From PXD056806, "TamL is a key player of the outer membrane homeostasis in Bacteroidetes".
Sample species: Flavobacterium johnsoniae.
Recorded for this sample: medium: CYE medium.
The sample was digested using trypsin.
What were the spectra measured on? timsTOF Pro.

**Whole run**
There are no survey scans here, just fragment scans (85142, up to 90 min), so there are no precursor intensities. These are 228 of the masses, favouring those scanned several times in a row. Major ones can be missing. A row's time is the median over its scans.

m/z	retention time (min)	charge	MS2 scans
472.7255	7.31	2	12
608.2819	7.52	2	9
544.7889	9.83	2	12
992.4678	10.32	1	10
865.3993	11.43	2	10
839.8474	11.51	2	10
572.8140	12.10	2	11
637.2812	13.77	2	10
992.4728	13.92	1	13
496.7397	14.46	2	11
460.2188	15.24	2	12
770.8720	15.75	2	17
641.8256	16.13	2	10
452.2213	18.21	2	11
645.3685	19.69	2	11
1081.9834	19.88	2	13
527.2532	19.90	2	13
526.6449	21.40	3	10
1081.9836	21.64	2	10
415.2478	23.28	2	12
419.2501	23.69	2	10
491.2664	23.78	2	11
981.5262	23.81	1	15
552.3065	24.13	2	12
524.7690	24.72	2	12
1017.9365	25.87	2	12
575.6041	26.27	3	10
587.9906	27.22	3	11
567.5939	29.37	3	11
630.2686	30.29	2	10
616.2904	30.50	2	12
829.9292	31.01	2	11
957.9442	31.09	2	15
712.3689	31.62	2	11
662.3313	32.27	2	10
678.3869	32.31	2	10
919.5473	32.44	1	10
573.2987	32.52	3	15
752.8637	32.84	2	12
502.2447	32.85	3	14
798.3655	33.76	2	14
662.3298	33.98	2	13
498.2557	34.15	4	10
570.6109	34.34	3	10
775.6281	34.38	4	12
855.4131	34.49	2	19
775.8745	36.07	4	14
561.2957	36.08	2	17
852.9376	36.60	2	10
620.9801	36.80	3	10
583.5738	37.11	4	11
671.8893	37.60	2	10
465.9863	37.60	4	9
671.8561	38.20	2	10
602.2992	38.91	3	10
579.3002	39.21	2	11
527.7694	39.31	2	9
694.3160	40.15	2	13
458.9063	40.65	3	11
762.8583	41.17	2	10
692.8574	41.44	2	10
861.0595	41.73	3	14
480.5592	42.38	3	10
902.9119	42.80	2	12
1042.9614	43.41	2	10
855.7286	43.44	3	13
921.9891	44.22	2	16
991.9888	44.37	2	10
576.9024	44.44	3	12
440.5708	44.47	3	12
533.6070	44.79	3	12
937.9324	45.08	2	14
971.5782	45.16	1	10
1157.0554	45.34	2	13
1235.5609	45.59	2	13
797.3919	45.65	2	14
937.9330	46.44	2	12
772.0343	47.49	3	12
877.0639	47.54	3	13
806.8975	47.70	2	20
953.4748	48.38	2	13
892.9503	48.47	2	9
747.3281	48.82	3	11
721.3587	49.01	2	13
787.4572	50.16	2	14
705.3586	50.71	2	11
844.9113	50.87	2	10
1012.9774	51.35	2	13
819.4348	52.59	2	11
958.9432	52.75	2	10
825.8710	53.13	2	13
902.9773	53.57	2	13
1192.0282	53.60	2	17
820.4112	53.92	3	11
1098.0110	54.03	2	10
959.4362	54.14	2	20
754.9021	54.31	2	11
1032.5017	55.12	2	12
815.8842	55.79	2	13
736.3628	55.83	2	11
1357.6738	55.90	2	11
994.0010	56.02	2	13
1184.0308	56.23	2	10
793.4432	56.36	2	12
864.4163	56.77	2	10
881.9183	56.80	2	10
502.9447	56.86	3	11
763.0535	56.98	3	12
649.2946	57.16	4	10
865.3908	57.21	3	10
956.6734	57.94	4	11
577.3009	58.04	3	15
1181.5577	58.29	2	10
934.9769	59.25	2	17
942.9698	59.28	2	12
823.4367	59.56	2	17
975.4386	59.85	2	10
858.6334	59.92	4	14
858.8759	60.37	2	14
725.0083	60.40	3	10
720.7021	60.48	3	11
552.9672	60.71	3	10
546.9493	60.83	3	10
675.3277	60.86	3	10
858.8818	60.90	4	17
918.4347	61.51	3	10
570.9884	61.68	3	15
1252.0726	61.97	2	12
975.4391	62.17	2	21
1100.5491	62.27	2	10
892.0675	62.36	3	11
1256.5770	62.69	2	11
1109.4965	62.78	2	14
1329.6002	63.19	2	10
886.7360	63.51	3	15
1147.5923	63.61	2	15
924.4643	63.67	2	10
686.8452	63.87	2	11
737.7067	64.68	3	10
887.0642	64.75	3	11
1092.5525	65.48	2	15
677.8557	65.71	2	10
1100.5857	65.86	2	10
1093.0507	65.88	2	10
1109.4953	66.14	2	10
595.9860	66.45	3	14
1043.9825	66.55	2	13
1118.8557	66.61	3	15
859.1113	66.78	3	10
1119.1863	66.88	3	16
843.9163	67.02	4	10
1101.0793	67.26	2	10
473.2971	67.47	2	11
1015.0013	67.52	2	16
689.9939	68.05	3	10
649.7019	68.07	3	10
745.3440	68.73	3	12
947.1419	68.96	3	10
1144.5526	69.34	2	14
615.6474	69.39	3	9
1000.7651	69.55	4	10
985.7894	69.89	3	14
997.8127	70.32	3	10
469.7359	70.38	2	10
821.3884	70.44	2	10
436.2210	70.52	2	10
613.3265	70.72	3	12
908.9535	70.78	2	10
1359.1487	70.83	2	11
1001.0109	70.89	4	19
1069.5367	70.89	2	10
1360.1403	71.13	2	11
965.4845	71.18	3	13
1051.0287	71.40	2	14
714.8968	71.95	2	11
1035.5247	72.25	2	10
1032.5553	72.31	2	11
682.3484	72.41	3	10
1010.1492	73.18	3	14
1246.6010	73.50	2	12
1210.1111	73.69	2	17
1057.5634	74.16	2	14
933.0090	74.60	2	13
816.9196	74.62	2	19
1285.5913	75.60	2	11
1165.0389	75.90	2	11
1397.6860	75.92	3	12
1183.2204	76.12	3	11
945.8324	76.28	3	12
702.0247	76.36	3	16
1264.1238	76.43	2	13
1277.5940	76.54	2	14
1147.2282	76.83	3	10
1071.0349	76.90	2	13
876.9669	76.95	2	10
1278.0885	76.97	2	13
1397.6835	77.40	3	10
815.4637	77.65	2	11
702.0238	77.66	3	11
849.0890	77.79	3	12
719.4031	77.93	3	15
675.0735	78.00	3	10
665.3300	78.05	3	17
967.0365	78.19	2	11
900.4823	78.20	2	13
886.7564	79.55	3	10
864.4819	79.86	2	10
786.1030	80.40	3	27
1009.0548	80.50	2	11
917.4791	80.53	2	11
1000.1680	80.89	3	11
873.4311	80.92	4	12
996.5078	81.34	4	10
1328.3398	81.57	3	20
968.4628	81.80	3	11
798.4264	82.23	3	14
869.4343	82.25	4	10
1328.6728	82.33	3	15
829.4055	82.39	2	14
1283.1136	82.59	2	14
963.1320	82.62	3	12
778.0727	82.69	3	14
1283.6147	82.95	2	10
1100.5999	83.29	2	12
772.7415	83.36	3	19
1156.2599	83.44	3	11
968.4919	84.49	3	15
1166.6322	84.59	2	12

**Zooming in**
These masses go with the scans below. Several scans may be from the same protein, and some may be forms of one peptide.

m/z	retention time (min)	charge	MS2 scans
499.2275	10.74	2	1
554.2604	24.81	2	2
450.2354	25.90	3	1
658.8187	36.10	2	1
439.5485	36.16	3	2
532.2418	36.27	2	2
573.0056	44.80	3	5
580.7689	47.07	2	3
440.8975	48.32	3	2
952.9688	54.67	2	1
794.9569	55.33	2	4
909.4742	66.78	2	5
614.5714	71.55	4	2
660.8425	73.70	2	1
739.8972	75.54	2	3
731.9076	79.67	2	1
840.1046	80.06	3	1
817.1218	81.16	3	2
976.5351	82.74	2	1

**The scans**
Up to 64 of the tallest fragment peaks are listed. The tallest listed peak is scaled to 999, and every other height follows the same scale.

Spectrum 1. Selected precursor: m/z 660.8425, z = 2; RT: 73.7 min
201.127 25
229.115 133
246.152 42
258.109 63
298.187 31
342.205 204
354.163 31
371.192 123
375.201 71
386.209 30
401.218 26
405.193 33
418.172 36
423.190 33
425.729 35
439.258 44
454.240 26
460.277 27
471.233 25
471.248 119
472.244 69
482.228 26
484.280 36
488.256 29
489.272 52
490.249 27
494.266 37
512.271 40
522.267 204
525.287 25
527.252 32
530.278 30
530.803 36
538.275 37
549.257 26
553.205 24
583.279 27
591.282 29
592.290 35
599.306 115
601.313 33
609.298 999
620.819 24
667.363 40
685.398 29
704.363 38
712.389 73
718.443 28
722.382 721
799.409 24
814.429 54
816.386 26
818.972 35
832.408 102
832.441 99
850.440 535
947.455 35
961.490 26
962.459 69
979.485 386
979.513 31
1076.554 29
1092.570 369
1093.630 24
Best match: DILEQISFEAR
Certainty: secure, 99%
Also possible: nothing close
From: Magnesium chelatase subunit I (SAMN05444388_10792, A0A1M5QNE8)
Explained peaks:
246.152 → y2
375.201 → y3
522.267 → y4
609.298 → y5
722.382 → y6
850.440 → y7
425.729 → y7++
979.485 → y8
490.249 → y8++
1092.570 → y9
229.115 → b2
342.205 → b3
471.248 → b4
599.306 → b5
712.389 → b6
799.409 → b7
591.282 → y5-H2O
704.363 → y6-H2O
832.441 → y7-H2O
961.490 → y8-H2O
962.459 → y8-NH3
538.275 → y9-NH3++
201.127 → a2
258.109 → internal EQ
371.192 → internal LEQ
484.280 → internal ILEQ

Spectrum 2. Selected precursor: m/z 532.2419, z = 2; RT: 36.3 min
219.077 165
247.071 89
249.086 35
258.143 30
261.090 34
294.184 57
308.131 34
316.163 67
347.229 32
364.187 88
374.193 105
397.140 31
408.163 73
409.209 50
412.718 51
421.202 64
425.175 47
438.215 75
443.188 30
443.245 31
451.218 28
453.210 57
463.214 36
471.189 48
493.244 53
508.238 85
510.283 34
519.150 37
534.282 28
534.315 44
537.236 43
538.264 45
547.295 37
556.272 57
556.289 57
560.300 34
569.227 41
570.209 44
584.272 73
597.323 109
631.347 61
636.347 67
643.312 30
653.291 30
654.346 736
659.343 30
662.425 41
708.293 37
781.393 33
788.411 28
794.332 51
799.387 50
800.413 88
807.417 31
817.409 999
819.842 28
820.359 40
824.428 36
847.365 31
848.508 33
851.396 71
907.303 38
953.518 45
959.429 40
Best match: DMYGSYISK
Certainty: secure, 99%
Also possible: nothing close
From: Magnesium chelatase subunit I (SAMN05444388_10792, A0A1M5QNE8)
Explained peaks:
347.229 → y3
510.283 → y4
597.323 → y5
654.346 → y6
817.409 → y7
409.209 → y7++
247.071 → b2
799.387 → y7-H2O
219.077 → a2
364.187 → internal SYI
451.218 → internal SYIS
471.189 → internal YGSY

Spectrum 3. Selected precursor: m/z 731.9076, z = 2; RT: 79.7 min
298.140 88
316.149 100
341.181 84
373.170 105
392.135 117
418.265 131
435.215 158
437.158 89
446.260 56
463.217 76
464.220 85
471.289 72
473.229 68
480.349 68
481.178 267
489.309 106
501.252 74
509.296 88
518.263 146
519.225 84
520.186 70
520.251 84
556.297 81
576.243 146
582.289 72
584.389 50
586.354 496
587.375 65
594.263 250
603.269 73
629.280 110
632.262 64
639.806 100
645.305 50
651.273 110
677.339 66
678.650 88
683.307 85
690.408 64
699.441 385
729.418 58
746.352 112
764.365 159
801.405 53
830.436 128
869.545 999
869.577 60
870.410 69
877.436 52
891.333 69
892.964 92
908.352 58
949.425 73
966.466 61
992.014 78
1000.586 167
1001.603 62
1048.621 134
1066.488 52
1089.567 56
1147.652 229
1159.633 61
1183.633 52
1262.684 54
Best match: LSDFMGIIPAITGK
Certainty: secure, 99%
Also possible: nothing close
From: Magnesium chelatase subunit I (SAMN05444388_10792, A0A1M5QNE8)
Explained peaks:
418.265 → y4
489.309 → y5
586.354 → y6
699.441 → y7
869.545 → y9
1000.586 → y10
1147.652 → y11
1262.684 → y12
316.149 → b3
463.217 → b4
594.263 → b5
651.273 → b6
764.365 → b7
877.436 → b8
471.289 → y5-H2O
298.140 → b3-H2O
576.243 → b5-H2O
746.352 → b7-H2O
481.178 → internal SDFM

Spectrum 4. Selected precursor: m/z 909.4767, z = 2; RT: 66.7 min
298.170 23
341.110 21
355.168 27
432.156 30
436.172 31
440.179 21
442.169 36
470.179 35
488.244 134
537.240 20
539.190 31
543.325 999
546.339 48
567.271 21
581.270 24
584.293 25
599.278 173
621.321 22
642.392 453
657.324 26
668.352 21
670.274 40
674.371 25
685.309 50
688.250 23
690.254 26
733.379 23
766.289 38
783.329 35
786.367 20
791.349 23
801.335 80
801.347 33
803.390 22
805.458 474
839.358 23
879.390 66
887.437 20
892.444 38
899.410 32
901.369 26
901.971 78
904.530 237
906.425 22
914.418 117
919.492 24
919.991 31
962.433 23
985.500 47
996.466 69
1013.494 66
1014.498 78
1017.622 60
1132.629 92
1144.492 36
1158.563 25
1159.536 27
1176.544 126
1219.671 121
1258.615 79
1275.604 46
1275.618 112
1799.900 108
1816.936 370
Best match: LDQNQSDIVYVPSLAR
Certainty: secure, 99%
Also possible: nothing close
From: Magnesium chelatase subunit I (SAMN05444388_10792, A0A1M5QNE8)
Explained peaks:
543.325 → y5
642.392 → y6
805.458 → y7
904.530 → y8
1017.622 → y9
1132.629 → y10
1219.671 → y11
674.371 → y12++
599.278 → b5
801.335 → b7
914.418 → b8
1013.494 → b9
1176.544 → b10
1275.618 → b11
581.270 → b5-H2O
783.329 → b7-H2O
996.466 → b9-NH3
1158.563 → b10-H2O
1159.536 → b10-NH3
1258.615 → b11-NH3
985.500 → a9
1014.498 → b9 isotope

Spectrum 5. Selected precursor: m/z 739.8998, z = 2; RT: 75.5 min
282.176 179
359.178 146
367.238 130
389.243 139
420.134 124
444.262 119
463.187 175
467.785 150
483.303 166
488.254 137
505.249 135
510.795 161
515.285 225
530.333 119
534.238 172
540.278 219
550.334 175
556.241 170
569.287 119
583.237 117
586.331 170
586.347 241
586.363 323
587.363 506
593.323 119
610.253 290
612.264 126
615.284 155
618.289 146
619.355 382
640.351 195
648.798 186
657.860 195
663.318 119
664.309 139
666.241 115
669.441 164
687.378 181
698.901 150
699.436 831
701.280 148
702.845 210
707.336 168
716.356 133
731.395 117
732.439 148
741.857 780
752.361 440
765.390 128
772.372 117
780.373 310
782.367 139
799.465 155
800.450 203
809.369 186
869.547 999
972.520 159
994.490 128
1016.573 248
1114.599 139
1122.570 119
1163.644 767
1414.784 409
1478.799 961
Against scan 3, the neutral mass is about 15.98 Da heavier. Shared peaks include that scan's y6, y7 and y9. Moved by the same mass: scan 3's b5 to 610.253, y10 to 1016.573, y11 to 1163.644.
Best match: LSDFM(ox)GIIPAITGK
Certainty: probable, 90%
Also possible: nothing close
From: Magnesium chelatase subunit I (SAMN05444388_10792, A0A1M5QNE8)
Explained peaks:
586.363 → y6
699.436 → y7
869.547 → y9
1016.573 → y10
1163.644 → y11
610.253 → b5
780.373 → b7
716.356 → b7-CH4SO
752.361 → a7
731.395 → precursor-NH3++
1478.799 → precursor

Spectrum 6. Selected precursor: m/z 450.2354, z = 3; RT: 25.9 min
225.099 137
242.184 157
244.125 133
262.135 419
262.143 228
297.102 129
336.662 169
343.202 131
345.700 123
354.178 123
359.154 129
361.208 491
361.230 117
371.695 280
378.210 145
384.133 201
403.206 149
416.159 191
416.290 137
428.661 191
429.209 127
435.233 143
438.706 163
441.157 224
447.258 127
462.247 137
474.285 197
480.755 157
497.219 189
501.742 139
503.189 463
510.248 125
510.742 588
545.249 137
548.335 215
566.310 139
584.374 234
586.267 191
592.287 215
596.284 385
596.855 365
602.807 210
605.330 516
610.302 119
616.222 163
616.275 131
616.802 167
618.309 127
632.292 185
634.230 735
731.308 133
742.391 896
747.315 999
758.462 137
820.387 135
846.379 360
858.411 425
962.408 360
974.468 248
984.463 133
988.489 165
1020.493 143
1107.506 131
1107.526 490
Best match: LKSYDHMLVDK
Certainty: secure, 99%
Also possible: nothing close
From: Small ribosomal subunit protein uS10 (rpsJ, A5FMY2)
Explained peaks:
262.143 → y2
361.208 → y3
474.285 → y4
605.330 → y5
742.391 → y6
371.695 → y6++
429.209 → y7++
1020.493 → y8
510.742 → y8++
1107.506 → y9
618.309 → y10++
242.184 → b2
988.489 → b8
244.125 → y2-H2O
343.202 → y3-H2O
501.742 → y8-H2O++
545.249 → y9-H2O++
384.133 → internal DHM
497.219 → internal DHML
503.189 → internal SYDH

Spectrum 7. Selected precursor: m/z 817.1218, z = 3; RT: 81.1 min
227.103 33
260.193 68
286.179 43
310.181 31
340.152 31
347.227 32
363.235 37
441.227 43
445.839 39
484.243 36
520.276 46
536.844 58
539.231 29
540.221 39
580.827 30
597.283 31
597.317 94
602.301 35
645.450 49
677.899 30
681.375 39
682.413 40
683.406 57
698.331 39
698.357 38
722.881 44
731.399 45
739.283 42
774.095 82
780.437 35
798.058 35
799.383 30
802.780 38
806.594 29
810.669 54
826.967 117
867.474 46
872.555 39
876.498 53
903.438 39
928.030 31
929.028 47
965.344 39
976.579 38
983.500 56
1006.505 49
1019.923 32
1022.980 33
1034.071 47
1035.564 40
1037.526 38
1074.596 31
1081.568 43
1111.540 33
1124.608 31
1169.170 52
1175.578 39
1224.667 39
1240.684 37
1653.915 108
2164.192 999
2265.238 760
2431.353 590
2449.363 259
Best match: LATPDVTVADLIGDVDPIKAANLK
Certainty: probable, 90%
Also possible: nothing close
From: Magnesium chelatase subunit I (SAMN05444388_10792, A0A1M5QNE8)
Explained peaks:
260.193 → y2
1240.684 → y12
826.967 → y16++
876.498 → y17++
1034.071 → y20++
2164.192 → y21
2265.238 → y22
286.179 → b3
597.317 → b6
983.500 → b10
1124.608 → y22-NH3++
2449.363 → precursor

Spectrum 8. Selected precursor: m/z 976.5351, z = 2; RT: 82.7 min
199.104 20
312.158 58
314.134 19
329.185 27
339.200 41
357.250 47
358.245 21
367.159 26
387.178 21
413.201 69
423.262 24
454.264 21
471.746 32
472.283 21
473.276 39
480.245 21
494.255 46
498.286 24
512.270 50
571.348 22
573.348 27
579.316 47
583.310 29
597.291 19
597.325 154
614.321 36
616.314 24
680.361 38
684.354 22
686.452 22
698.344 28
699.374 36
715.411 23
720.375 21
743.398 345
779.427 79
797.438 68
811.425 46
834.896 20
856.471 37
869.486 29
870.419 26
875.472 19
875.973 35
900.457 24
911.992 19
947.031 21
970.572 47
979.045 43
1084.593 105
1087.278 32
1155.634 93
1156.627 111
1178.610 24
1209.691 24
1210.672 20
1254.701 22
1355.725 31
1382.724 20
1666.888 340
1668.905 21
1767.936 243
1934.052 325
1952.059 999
Relative to scan 7, the neutral mass is about 497.29 Da lighter. The peaks in common include scan 7's b6. Shifted by that mass: scan 7's y12 to 743.398 (y7 here), y21 to 1666.888 (y16 here), y22 to 1767.936 (y17 here).
Best match: LATPDVTVADLIGDVDPIK
Certainty: secure, 99%
Also possible: nothing close
From: Magnesium chelatase subunit I (SAMN05444388_10792, A0A1M5QNE8)
Explained peaks:
357.250 → y3
472.283 → y4
571.348 → y5
743.398 → y7
856.471 → y8
1084.593 → y10
1155.634 → y11
1254.701 → y12
1355.725 → y13
1666.888 → y16
1767.936 → y17
597.325 → b6
797.438 → b8
1209.691 → b12
454.264 → y4-H2O
875.472 → y17-H2O++
875.973 → y17-NH3++
480.245 → b5-H2O
579.316 → b6-H2O
680.361 → b7-H2O
779.427 → b8-H2O
1952.059 → precursor
312.158 → internal PDV
314.134 → internal TPD
413.201 → internal TPDV
512.270 → internal PDVTV
583.310 → internal PDVTVA

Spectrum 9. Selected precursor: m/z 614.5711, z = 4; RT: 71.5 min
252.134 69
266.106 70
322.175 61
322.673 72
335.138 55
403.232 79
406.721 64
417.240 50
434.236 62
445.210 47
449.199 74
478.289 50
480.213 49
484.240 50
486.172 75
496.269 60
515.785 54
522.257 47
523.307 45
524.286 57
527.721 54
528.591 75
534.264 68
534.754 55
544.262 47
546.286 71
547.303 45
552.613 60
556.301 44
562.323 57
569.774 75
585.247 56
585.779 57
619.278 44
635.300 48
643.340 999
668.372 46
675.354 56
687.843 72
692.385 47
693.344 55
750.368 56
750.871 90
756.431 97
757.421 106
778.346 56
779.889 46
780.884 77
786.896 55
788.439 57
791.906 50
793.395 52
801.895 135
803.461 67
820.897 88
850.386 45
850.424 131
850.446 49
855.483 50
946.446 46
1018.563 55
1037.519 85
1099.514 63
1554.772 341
Best match: TGKPVFEGVHGFENTVIPELER
Certainty: probable, 90%
Also possible: nothing close
From: Magnesium chelatase subunit I (SAMN05444388_10792, A0A1M5QNE8)
Explained peaks:
417.240 → y3
546.286 → y4
643.340 → y5
322.175 → y5++
756.431 → y6
855.483 → y7
693.344 → b13++
750.368 → b14++
534.264 → b15+++
850.424 → b16++
750.871 → b14++ isotope

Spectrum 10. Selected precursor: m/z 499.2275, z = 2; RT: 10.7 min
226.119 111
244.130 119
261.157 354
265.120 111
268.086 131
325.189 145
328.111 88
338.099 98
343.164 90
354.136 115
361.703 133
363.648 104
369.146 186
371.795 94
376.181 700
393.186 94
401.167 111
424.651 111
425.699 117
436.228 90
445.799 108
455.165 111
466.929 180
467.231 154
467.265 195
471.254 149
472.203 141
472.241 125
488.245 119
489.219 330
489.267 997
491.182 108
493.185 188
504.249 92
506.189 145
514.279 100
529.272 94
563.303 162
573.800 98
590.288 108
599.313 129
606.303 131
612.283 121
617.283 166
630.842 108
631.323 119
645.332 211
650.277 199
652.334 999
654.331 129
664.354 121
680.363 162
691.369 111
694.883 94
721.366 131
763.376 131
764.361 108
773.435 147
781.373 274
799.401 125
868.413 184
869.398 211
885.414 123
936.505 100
Best match: ESEYIDNK
Certainty: secure, 99%
Also possible: nothing close
From: Magnesium chelatase subunit I (SAMN05444388_10792, A0A1M5QNE8)
Explained peaks:
261.157 → y2
376.181 → y3
489.267 → y4
652.334 → y5
781.373 → y6
868.413 → y7
244.130 → y2-NH3
471.254 → y4-H2O
472.241 → y4-NH3
763.376 → y6-H2O
764.361 → y6-NH3
425.699 → y7-H2O++
328.111 → b3-H2O
491.182 → b4-H2O
343.164 → internal IDN

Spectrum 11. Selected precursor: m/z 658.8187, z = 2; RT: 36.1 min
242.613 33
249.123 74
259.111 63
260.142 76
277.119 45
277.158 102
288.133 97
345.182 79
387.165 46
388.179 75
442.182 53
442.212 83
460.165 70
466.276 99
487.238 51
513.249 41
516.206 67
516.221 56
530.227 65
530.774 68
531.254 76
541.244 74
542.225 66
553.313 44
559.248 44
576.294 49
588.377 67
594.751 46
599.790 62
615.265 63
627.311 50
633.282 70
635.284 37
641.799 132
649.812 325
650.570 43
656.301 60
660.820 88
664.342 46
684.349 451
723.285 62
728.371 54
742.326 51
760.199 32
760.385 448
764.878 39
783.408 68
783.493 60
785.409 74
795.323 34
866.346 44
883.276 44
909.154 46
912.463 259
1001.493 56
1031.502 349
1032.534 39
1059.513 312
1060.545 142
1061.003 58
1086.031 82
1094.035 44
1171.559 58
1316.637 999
Best match: EQFEVMSYKR
Certainty: secure, 99%
Also possible: nothing close
From: Small ribosomal subunit protein uS10 (rpsJ, A5FMY2)
Explained peaks:
466.276 → y3
553.313 → y4
684.349 → y5
783.408 → y6
912.463 → y7
1059.513 → y8
633.282 → b5
387.165 → b3-H2O
516.206 → b4-H2O
649.812 → precursor-H2O++
Apparently also in the isolation window: TWGDVPSTAAADK, 2+, precursor 659.82. Ions: b2 288.133, b5 559.248, y6 576.294, b6 656.301, y8 760.385, y11 1031.502

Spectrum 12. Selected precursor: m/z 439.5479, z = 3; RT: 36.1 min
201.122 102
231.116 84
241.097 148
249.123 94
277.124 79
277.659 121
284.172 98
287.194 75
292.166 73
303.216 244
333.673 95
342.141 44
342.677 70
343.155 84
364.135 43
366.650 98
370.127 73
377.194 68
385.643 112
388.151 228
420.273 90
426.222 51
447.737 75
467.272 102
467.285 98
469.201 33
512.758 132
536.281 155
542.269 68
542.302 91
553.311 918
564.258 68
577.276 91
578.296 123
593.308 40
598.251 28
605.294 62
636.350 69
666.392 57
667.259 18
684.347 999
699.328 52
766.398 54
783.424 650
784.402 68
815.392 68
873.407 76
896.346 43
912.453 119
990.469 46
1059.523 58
Same neutral mass as scan 11, in a different charge state and at about the same time. The peaks in common include scan 11's y4, y5, y6, y7 and y8.
Best match: EQFEVMSYKR
Certainty: secure, 99%
Also possible: nothing close
From: Small ribosomal subunit protein uS10 (rpsJ, A5FMY2)
Explained peaks:
303.216 → y2
553.311 → y4
684.347 → y5
342.677 → y5++
783.424 → y6
912.453 → y7
1059.523 → y8
536.281 → y4-NH3
333.673 → y5-H2O++
766.398 → y6-NH3
447.737 → y7-H2O++
388.151 → b3-NH3
231.116 → internal VM
292.166 → internal YK

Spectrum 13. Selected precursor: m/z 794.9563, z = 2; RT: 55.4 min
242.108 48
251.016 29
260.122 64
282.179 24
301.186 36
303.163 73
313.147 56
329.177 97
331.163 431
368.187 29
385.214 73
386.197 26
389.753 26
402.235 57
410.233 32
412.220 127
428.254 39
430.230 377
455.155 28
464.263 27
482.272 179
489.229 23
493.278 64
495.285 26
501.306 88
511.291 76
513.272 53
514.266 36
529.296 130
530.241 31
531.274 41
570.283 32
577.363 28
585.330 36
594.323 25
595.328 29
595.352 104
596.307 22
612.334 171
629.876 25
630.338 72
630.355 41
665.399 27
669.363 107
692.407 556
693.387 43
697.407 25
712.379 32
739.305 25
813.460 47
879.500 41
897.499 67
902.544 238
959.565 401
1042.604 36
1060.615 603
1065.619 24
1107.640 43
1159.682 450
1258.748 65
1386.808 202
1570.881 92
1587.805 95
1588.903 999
Best match: TTGAVVTGPIPLPTHK
Certainty: secure, 99%
Also possible: nothing close
From: Small ribosomal subunit protein uS10 (rpsJ, A5FMY2)
Explained peaks:
385.214 → y3
482.272 → y4
595.352 → y5
692.407 → y6
902.544 → y8
959.565 → y9
1060.615 → y10
1159.682 → y11
1258.748 → y12
629.876 → y12++
665.399 → y13++
1386.808 → y14
260.122 → b3
331.163 → b4
430.230 → b5
529.296 → b6
630.338 → b7
897.499 → b10
1107.640 → b12
368.187 → y3-NH3
464.263 → y4-H2O
1042.604 → y10-H2O
313.147 → b4-H2O
412.220 → b5-H2O
511.291 → b6-H2O
612.334 → b7-H2O
669.363 → b8-H2O
879.500 → b10-H2O
402.235 → a5
501.306 → a6
1588.903 → precursor

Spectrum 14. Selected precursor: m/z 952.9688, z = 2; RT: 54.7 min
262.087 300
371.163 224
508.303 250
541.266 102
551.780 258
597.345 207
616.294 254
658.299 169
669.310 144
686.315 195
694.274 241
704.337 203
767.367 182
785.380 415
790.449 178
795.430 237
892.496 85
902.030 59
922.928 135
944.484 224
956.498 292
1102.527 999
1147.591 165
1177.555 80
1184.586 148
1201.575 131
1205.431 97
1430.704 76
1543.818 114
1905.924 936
Best match: EMTIGTAVPSQEELNSAK
Certainty: uncertain, 60%
Also possible: nothing close
From: tRNA dimethylallyltransferase (miaA, A5FE96), if the peptide is right
Explained peaks:
551.780 → y10++
1543.818 → y15
704.337 → b7
1184.586 → y11-NH3
686.315 → b7-H2O

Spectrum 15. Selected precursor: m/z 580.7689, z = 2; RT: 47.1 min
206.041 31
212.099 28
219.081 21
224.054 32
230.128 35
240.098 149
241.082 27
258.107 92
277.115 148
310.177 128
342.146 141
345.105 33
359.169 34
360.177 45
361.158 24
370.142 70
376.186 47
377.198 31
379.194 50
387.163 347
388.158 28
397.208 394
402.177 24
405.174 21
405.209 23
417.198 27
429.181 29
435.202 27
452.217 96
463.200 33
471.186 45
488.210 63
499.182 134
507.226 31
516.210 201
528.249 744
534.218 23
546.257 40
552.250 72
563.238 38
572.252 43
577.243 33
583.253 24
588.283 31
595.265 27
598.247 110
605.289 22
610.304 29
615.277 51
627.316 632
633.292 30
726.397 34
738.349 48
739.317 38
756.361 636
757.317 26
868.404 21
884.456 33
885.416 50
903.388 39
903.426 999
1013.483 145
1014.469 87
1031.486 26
Against scan 12, this peptide measures about 156.10 Da lighter. Shifted by that mass: scan 12's y4 to 397.208 (y3 here), y5 to 528.249 (y4 here), y6 to 627.316 (y5 here), y7 to 756.361 (y6 here), y8 to 903.426 (y7 here).
Best match: EQFEVMSYK
Certainty: secure, 99%
Also possible: nothing close
From: Small ribosomal subunit protein uS10 (rpsJ, A5FMY2)
Explained peaks:
310.177 → y2
397.208 → y3
528.249 → y4
627.316 → y5
756.361 → y6
903.426 → y7
452.217 → y7++
1031.486 → y8
258.107 → b2
405.174 → b3
534.218 → b4
633.292 → b5
379.194 → y3-H2O
738.349 → y6-H2O
885.416 → y7-H2O
1013.483 → y8-H2O
1014.469 → y8-NH3
240.098 → b2-H2O
241.082 → b2-NH3
387.163 → b3-H2O
516.210 → b4-H2O
615.277 → b5-H2O
605.289 → a5
572.252 → precursor-NH3++
219.081 → internal MS
376.186 → internal FEV
507.226 → internal FEVM

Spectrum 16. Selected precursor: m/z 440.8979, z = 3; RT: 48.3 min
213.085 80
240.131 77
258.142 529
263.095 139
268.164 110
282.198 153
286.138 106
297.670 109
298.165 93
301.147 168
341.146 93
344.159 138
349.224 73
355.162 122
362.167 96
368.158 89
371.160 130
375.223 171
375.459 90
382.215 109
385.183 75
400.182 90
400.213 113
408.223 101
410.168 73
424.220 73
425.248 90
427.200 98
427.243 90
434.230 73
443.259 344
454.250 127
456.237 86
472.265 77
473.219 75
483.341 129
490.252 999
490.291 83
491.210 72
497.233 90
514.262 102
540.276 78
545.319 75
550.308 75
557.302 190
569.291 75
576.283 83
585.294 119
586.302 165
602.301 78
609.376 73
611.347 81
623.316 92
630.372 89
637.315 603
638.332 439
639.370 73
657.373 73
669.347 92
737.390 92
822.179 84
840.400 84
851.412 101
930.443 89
Best match: DILEQISFEAR
Certainty: uncertain, 60%
Also possible: nothing close
From: Magnesium chelatase subunit I (SAMN05444388_10792, A0A1M5QNE8), if the peptide is right
Explained peaks:
490.252 → y8++

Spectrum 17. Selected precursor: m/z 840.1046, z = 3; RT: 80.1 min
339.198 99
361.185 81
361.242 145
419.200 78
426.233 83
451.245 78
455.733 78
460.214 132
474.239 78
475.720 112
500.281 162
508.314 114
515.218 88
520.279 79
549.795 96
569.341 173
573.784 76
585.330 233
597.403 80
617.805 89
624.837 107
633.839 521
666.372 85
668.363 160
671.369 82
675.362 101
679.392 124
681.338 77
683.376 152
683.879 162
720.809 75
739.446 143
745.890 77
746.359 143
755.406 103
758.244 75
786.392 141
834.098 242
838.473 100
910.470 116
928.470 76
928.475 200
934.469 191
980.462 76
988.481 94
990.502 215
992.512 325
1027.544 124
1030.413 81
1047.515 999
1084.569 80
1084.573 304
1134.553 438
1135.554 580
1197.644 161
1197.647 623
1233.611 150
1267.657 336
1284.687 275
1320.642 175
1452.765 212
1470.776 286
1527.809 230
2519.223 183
Best match: no peptide assigned
A peptide near this m/z would explain some peaks: ESELKVNQVGLSVSGGFDYFITK, 3+, precursor 839.76. Ions: y3 361.242, y4 508.314, b8 928.475, b9 1027.544, y9 1047.515, b10 1084.569, y10 1134.553, b11 1197.647, y11 1233.611, b12 1284.687, y12 1320.642, b14 1470.776, b15 1527.809

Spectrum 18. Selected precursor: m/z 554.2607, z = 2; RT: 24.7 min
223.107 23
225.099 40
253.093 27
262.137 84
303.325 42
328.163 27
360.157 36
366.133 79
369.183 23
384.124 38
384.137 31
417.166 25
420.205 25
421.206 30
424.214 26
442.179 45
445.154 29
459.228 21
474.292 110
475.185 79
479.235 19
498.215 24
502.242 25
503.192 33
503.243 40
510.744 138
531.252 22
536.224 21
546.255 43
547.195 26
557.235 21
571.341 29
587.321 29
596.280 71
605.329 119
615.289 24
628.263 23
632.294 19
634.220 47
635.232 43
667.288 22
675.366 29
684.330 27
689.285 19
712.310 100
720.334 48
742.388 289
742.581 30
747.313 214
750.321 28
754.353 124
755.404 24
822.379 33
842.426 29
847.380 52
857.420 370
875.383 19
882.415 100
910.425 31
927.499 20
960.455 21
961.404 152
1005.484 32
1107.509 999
Relative to scan 6, this peptide measures about 241.18 Da lighter. Recurring here: scan 6's y2, y4, y5, y6 and y8++. Shifted by that mass: scan 6's b8 to 747.313 (b6 here).
Best match: SYDHMLVDK
Certainty: secure, 99%
Also possible: nothing close
From: Small ribosomal subunit protein uS10 (rpsJ, A5FMY2)
Explained peaks:
262.137 → y2
474.292 → y4
605.329 → y5
742.388 → y6
857.420 → y7
510.744 → y8++
366.133 → b3
503.192 → b4
634.220 → b5
747.313 → b6
961.404 → b8
587.321 → y5-H2O
420.205 → y7-H2O++
223.107 → a2
1107.509 → precursor
459.228 → internal MLVD
547.195 → internal YDHM

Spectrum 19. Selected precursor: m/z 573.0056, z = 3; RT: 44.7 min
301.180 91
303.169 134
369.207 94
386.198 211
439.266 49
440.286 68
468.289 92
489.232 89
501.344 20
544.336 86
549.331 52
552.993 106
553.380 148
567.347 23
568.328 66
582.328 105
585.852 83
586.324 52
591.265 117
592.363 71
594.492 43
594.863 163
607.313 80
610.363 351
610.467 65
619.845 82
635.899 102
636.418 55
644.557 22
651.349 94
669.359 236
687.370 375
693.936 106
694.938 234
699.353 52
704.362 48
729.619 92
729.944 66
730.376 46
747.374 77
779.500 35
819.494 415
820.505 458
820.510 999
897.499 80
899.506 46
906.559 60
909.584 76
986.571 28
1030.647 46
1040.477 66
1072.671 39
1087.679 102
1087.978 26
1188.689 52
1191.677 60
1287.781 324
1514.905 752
Compared with scan 13, this peptide measures about 128.10 Da heavier. Shared peaks include scan 13's b10. Shifted by that mass: scan 13's y4 to 610.363 (y5 here), y6 to 820.505 (y7 here), y8 to 1030.647 (y9 here), y9 to 1087.679 (y10 here), y10 to 1188.689 (y11 here).
Best match: TTGAVVTGPIPLPTHKK
Certainty: secure, 99%
Also possible: nothing close
From: Small ribosomal subunit protein uS10 (rpsJ, A5FMY2)
Explained peaks:
610.363 → y5
820.505 → y7
1030.647 → y9
1087.679 → y10
544.336 → y10++
1188.689 → y11
594.863 → y11++
1287.781 → y12
693.936 → y13++
1514.905 → y15
687.370 → b8
897.499 → b10
592.363 → y5-H2O
585.852 → y11-H2O++
669.359 → b8-H2O

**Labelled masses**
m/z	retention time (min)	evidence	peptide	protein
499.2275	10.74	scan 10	ESEYIDNK	Magnesium chelatase subunit I (A0A1M5QNE8)
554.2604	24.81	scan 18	SYDHMLVDK	rpsJ
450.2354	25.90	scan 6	LKSYDHMLVDK	rpsJ
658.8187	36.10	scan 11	EQFEVMSYKR	rpsJ
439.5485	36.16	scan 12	EQFEVMSYKR	rpsJ
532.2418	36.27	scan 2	DMYGSYISK	Magnesium chelatase subunit I (A0A1M5QNE8)
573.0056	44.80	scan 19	TTGAVVTGPIPLPTHKK	rpsJ
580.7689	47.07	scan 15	EQFEVMSYK	rpsJ
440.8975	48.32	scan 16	DILEQISFEAR (uncertain)	Magnesium chelatase subunit I (A0A1M5QNE8), if the peptide is right
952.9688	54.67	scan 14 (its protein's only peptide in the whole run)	EMTIGTAVPSQEELNSAK (uncertain)	miaA, if the peptide is right (rests on one peptide)
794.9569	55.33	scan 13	TTGAVVTGPIPLPTHK	rpsJ
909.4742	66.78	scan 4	LDQNQSDIVYVPSLAR	Magnesium chelatase subunit I (A0A1M5QNE8)
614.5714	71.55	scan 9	TGKPVFEGVHGFENTVIPELER	Magnesium chelatase subunit I (A0A1M5QNE8)
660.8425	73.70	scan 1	DILEQISFEAR	Magnesium chelatase subunit I (A0A1M5QNE8)
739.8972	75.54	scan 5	LSDFM(ox)GIIPAITGK	Magnesium chelatase subunit I (A0A1M5QNE8)
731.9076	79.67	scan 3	LSDFMGIIPAITGK	Magnesium chelatase subunit I (A0A1M5QNE8)
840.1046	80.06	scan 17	no label	-
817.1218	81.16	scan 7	LATPDVTVADLIGDVDPIKAANLK	Magnesium chelatase subunit I (A0A1M5QNE8)
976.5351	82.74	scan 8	LATPDVTVADLIGDVDPIK	Magnesium chelatase subunit I (A0A1M5QNE8)

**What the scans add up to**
- Scans 1, 2, 3, 4, 5, 7, 8, 9 and 10: 8 peptides of Magnesium chelatase subunit I (SAMN05444388_10792, A0A1M5QNE8). These scans cover residues 36-57, 136-159, 269-303, 338-351 and 478-486 of its 487 residues. Scan 16 may belong here too.
- Scans 6, 11, 12, 13, 15, 18 and 19: 6 peptides of Small ribosomal subunit protein uS10 (rpsJ, A5FMY2). These scans cover residues 9-19, 30-46 and 62-71 of its 101 residues.